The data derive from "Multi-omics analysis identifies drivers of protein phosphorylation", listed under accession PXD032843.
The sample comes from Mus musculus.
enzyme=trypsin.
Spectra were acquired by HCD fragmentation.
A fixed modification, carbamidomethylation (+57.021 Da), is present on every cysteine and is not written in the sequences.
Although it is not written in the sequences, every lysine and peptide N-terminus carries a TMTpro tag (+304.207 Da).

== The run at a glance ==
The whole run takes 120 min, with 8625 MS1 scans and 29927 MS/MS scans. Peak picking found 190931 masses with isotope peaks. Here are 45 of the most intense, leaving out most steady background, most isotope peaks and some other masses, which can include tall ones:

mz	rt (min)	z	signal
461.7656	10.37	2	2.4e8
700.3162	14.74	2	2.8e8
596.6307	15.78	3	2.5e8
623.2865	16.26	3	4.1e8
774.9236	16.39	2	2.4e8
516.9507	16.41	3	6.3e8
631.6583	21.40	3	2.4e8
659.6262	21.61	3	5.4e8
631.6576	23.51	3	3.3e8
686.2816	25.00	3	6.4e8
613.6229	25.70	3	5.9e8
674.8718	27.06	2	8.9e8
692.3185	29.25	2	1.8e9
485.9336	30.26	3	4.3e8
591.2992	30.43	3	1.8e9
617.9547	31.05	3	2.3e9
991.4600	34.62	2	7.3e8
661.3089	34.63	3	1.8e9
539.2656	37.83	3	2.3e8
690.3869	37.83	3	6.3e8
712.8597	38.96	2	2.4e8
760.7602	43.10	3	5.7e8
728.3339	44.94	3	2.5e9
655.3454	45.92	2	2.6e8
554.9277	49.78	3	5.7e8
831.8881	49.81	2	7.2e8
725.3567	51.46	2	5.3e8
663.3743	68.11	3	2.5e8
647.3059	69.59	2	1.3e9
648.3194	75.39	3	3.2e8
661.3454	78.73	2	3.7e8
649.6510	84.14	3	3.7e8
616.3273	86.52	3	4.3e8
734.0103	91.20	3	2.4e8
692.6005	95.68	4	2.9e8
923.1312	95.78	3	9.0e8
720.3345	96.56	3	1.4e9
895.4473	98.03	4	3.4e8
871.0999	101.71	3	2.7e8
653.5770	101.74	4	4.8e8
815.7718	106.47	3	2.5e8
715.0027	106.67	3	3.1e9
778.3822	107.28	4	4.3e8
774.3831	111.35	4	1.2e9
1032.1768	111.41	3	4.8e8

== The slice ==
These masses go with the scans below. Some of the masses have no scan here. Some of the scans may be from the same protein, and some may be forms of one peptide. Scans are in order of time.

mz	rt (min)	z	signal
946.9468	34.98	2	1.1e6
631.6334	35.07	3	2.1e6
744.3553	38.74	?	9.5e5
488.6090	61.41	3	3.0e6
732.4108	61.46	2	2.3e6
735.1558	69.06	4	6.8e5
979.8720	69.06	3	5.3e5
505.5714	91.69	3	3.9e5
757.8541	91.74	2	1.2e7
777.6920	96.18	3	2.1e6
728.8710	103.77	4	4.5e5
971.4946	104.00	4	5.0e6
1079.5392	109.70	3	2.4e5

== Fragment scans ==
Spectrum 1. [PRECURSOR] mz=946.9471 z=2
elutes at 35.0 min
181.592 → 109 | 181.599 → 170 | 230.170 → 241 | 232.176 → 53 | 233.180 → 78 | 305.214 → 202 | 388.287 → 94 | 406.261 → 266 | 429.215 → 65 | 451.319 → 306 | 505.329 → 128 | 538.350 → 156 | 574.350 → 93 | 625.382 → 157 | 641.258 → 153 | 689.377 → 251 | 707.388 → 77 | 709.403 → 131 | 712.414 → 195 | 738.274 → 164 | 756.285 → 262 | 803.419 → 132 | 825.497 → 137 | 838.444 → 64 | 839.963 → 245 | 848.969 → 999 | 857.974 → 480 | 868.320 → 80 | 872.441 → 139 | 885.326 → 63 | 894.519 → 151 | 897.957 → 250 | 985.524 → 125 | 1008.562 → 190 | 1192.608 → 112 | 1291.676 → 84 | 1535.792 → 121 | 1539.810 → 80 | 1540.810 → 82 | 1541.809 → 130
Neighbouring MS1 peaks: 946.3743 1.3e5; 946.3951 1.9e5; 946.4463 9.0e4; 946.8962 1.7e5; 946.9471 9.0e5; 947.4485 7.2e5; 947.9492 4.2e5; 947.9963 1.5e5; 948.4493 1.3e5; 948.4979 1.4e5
Ranking:
1) TVS(+79.97)DNS(+79.97)LSSSK - near certain
Fragment matches:
cleaved tag	305.214
b1	406.261
y1	451.319
b2	505.329
y2	538.350
b3-H3PO4	574.350
y3	625.382
b4-H3PO4	689.377
y4	712.414
b5-H3PO4	803.419
y5	825.497
y6-H3PO4	894.519
precursor-H3PO4^2+	897.957
y7-H3PO4	1008.562

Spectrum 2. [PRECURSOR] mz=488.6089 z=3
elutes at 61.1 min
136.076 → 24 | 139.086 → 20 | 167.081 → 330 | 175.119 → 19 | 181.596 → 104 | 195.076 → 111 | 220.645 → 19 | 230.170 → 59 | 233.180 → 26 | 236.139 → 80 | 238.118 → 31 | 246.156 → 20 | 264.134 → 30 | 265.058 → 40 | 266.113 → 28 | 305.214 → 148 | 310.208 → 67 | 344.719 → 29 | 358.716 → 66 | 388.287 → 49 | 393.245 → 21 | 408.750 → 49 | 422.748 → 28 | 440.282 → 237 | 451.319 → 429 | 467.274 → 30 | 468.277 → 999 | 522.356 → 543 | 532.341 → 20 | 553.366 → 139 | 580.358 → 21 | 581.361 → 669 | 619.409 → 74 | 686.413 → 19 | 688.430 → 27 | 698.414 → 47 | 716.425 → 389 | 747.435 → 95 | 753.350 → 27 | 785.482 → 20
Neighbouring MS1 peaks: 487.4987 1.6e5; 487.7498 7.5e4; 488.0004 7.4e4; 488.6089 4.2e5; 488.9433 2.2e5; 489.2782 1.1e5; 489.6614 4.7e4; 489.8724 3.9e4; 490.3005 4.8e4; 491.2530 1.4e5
Ranking:
1) YLPS(+79.97)PAK - near certain
Fragment matches:
Y immonium	136.076
int PS(+79.97)	265.058
cleaved tag	305.214
y3^2+	310.208
y4-H3PO4^2+	344.719
y5-H3PO4^2+	393.245
a1	440.282
y1	451.319
b1	468.277
y2	522.356
a2	553.366
b2	581.361
y3	619.409
y4-H3PO4	688.430
b4-H3PO4	747.435
y5-H3PO4	785.482

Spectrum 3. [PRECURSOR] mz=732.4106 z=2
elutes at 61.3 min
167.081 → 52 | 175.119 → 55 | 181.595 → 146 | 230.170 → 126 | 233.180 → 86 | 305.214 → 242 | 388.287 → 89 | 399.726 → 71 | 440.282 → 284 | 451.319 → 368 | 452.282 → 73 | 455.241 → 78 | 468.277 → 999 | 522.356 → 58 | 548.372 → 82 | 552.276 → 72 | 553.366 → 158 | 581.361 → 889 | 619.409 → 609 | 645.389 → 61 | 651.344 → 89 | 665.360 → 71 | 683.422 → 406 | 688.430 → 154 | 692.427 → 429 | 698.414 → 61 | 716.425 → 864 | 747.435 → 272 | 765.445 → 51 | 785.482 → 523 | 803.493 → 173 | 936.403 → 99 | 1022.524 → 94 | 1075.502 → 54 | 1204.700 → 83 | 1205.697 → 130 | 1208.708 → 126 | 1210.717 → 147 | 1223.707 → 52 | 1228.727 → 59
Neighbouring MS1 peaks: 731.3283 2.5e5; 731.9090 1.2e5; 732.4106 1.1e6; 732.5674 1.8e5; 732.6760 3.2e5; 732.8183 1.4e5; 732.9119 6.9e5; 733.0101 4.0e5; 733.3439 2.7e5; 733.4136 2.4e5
Same neutral mass as scan 2, at another charge and at about the same time. Recurring here: scan 2's b1, b2, y1, y2 and y3.
Ranking:
1) YLPS(+79.97)PAK - near certain
Fragment matches:
cleaved tag	305.214
a1	440.282
y1	451.319
b1	468.277
y2	522.356
a2	553.366
b2	581.361
y3	619.409
precursor-H3PO4^2+	683.422
y4-H3PO4	688.430
b4-H3PO4	747.435
y5-H3PO4	785.482

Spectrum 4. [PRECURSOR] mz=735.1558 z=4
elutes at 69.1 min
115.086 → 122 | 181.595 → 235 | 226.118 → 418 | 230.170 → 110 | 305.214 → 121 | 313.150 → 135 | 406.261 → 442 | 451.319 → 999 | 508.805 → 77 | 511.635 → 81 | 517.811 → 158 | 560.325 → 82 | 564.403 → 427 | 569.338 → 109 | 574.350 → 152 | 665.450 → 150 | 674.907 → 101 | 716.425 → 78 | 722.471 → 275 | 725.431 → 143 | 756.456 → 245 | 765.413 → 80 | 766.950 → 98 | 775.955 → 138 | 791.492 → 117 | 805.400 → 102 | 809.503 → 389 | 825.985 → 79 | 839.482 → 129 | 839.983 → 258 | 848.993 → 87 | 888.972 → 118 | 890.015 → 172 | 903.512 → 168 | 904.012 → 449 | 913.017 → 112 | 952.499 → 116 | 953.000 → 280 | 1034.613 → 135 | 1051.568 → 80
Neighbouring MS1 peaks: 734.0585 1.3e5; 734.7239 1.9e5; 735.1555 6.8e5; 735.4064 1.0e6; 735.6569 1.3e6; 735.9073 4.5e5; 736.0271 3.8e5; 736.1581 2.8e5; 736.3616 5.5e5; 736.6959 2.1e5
Ranking:
1) TPALS(+79.97)PQRPLTTQQPQSGTLK - near certain
Fragment matches:
int PQ	226.118
cleaved tag	305.214
int PQS	313.150
b1	406.261
y1	451.319
y7-H2O^2+	508.805
y7^2+	517.811
y2	564.403
b8-H3PO4^2+	569.338
b3	574.350
y3	665.450
y4	722.471
b5-H3PO4	756.456
y5-H2O	791.492
y5	809.503
b13-H3PO4^2+	839.482
b13-H3PO4^2+ isotope	839.983
b14-H3PO4^2+	903.512
b14^2+	952.499
y7	1034.613

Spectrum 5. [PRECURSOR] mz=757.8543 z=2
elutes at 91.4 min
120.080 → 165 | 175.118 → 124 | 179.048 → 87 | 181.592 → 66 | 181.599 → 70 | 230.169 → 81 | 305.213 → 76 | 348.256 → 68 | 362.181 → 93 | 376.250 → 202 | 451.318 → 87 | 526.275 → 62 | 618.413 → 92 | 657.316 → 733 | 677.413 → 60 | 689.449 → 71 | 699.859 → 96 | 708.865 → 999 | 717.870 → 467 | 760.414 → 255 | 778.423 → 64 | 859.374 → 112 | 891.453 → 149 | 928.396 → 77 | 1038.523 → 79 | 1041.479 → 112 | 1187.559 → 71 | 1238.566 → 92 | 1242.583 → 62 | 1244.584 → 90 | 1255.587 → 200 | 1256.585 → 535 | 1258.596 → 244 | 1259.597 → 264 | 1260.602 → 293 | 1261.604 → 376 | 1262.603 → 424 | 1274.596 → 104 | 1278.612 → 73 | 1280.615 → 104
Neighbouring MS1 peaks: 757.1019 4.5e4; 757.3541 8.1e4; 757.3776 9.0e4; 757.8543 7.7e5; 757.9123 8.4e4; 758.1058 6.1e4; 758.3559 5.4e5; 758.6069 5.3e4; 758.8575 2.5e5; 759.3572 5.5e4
Ranking:
1) AIS(+79.97)SDMFFGR - very likely
Fragment matches:
F immonium	120.080
y1	175.118
cleaved tag	305.213
a1	348.256
y3-NH3	362.181
b1	376.250
y4	526.275
y5	657.316
precursor-H3PO4^2+	708.865
b5-H3PO4	760.414
y7	859.374
b6-H3PO4	891.453
y8-H3PO4	928.396
b7-H3PO4	1038.523
y9-H3PO4	1041.479

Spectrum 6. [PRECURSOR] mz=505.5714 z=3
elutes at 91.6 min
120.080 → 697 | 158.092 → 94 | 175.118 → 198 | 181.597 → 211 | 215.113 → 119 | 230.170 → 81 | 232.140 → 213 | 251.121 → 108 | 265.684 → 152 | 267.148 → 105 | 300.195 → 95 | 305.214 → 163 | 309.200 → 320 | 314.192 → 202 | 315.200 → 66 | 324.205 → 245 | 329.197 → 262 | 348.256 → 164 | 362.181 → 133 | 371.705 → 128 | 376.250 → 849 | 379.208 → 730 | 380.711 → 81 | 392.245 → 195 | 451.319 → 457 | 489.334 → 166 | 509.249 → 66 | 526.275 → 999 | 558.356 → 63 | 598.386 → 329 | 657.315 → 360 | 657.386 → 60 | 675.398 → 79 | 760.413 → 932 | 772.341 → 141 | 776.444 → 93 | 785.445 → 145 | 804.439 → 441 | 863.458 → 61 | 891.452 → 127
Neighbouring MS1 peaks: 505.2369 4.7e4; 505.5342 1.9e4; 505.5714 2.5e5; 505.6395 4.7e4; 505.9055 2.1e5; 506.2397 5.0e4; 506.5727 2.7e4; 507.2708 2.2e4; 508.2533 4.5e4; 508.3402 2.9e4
Same neutral mass as scan 5, in a different charge state and at about the same time. The peaks in common include that scan's b1, y1, y4 and y5.
Ranking:
1) AIS(+79.97)SDMFFGR - likely
2) AISS(+79.97)DMFFGR - long shot
Fragment matches (top candidate):
F immonium	120.080
y1-NH3	158.092
y1	175.118
y3-NH3^2+	181.597
y2-NH3	215.113
y2	232.140
cleaved tag	305.214
a1	348.256
y3-NH3	362.181
b1	376.250
y3	379.208
b2	489.334
y4-NH3	509.249
y4	526.275
b3-H3PO4	558.356
y5	657.315
b5-H3PO4	760.413
y6	772.341
b6-H3PO4	891.452

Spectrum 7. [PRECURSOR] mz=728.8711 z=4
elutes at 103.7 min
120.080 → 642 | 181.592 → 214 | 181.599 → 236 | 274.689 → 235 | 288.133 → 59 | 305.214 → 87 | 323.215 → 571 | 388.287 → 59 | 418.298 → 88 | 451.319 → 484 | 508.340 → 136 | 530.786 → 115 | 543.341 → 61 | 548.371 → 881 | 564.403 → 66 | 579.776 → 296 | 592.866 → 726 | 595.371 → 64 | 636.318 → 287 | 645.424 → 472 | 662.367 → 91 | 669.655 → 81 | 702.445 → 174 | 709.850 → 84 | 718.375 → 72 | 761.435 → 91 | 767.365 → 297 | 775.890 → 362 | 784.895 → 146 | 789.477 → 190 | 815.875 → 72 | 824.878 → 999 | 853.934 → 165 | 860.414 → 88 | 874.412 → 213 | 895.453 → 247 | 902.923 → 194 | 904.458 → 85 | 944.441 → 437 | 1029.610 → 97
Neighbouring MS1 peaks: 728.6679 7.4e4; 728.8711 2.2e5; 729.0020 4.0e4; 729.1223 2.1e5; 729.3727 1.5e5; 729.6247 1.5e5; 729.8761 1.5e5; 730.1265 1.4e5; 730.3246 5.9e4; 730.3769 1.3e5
Ranking:
1) SSRS(+79.97)QLDLFDDVGTFASGPPK - toss-up
2) SS(+79.97)RSQLDLFDDVGTFASGPPK - toss-up
3) S(+79.97)SRSQLDLFDDVGTFASGPPK - long shot
Fragment matches (top candidate):
F immonium	120.080
y2^2+	274.689
cleaved tag	305.214
y3^2+	323.215
y1	451.319
b7-H3PO4^2+	530.786
y2	548.371
b7^2+	579.776
b8^2+	636.318
y3	645.424
y4	702.445
b9^2+	709.850
b10-H3PO4^2+	718.375
b10^2+	767.365
b11-H3PO4^2+	775.890
y5	789.477
b11-H2O^2+	815.875
b11^2+	824.878
b13-H3PO4^2+	853.934
b12^2+	874.412
b13^2+	902.923
b14-H3PO4^2+	904.458
b14-H2O^2+	944.441

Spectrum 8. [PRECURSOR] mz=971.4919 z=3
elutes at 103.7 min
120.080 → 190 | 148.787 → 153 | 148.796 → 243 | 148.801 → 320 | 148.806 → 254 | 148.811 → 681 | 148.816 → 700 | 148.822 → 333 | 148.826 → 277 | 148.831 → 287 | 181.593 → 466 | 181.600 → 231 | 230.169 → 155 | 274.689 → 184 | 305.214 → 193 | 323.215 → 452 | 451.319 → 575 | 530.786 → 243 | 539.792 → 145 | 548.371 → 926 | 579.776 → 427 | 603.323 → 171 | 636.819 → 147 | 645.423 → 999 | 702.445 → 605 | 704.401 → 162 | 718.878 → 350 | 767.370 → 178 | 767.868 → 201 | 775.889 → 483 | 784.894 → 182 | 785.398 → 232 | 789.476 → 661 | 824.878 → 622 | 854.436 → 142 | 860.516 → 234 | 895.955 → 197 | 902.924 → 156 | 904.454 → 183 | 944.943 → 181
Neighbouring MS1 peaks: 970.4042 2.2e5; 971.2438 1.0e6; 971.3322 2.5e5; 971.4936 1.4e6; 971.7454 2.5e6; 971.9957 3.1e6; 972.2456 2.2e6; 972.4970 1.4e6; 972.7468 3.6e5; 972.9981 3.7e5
Ranking:
1) SSRS(+79.97)QLDLFDDVGTFASGPPK - toss-up
2) SS(+79.97)RSQLDLFDDVGTFASGPPK - toss-up
3) S(+79.97)SRSQLDLFDDVGTFASGPPK - long shot
Fragment matches (top candidate):
F immonium	120.080
y2^2+	274.689
cleaved tag	305.214
y3^2+	323.215
y1	451.319
b7-H3PO4^2+	530.786
y2	548.371
b7^2+	579.776
y3	645.423
y4	702.445
b4-H3PO4	704.401
b10^2+	767.370
b10^2+ isotope	767.868
b11-H3PO4^2+	775.889
y5	789.476
b11^2+	824.878
y6	860.516
b13^2+	902.924
b14-H3PO4^2+	904.454

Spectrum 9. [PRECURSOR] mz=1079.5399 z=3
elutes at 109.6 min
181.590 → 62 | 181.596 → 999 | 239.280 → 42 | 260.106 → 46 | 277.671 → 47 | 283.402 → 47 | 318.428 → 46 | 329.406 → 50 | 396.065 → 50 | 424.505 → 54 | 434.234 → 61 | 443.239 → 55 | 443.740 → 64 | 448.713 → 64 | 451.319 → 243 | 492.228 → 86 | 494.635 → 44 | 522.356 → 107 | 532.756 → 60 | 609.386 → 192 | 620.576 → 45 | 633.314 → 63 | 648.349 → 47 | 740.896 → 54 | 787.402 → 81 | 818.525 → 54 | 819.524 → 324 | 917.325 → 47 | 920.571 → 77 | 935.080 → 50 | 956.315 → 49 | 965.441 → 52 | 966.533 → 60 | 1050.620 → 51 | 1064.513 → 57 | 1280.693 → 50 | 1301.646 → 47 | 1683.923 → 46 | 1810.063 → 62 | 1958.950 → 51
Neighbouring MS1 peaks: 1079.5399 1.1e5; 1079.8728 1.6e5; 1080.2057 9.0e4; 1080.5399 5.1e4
Ranking:
1) SSIS(+79.97)HSVLSEM(+15.99)QMIEQETPLSAK - long shot
2) S(+79.97)SISHSVLSEM(+15.99)QMIEQETPLSAK - long shot
3) SS(+79.97)ISHSVLSEM(+15.99)QMIEQETPLSAK - long shot
4) S(+79.97)SISHSVLSEMQM(+15.99)IEQETPLSAK - long shot
Fragment matches (top candidate):
b6-H3PO4^2+	443.239
b5^2+	448.713
y1	451.319
b6^2+	492.228
y2	522.356
b7-H2O^2+	532.756
y3	609.386
y5	819.524
y6	920.571
b6-H2O	965.441
b7-H2O	1064.513

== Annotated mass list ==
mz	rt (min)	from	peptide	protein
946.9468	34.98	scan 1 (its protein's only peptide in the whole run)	TVS(+79.97)DNS(+79.97)LSSSK	Fnbp1 (rests on one peptide)
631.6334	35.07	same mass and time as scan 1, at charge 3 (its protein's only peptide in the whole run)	TVS(+79.97)DNS(+79.97)LSSSK	Fnbp1 (rests on one peptide)
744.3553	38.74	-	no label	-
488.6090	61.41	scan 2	YLPS(+79.97)PAK	Slc4a1
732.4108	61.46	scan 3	YLPS(+79.97)PAK	Slc4a1
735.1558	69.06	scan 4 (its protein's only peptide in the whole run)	TPALS(+79.97)PQRPLTTQQPQSGTLK	Syn2 (rests on one peptide)
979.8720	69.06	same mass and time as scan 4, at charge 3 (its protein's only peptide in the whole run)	TPALS(+79.97)PQRPLTTQQPQSGTLK	Syn2 (rests on one peptide)
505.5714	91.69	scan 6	AIS(+79.97)SDMFFGR (site uncertain)	Arfgap2
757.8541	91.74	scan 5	AIS(+79.97)SDMFFGR	Arfgap2
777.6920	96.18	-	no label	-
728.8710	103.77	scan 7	SSRS(+79.97)QLDLFDDVGTFASGPPK (site uncertain)	Arfgap2
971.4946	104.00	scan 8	SSRS(+79.97)QLDLFDDVGTFASGPPK (site uncertain)	Arfgap2
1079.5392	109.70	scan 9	SSIS(+79.97)HSVLSEM(+15.99)QMIEQETPLSAK (site uncertain)	Arfgap2

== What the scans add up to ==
- Scans 5, 6, 7, 8 and 9: 3 peptides of ADP-ribosylation factor GTPase-activating protein 2 (Arfgap2, Q99K28). These scans cover residues 313-356 and 429-438 of its 520 residues.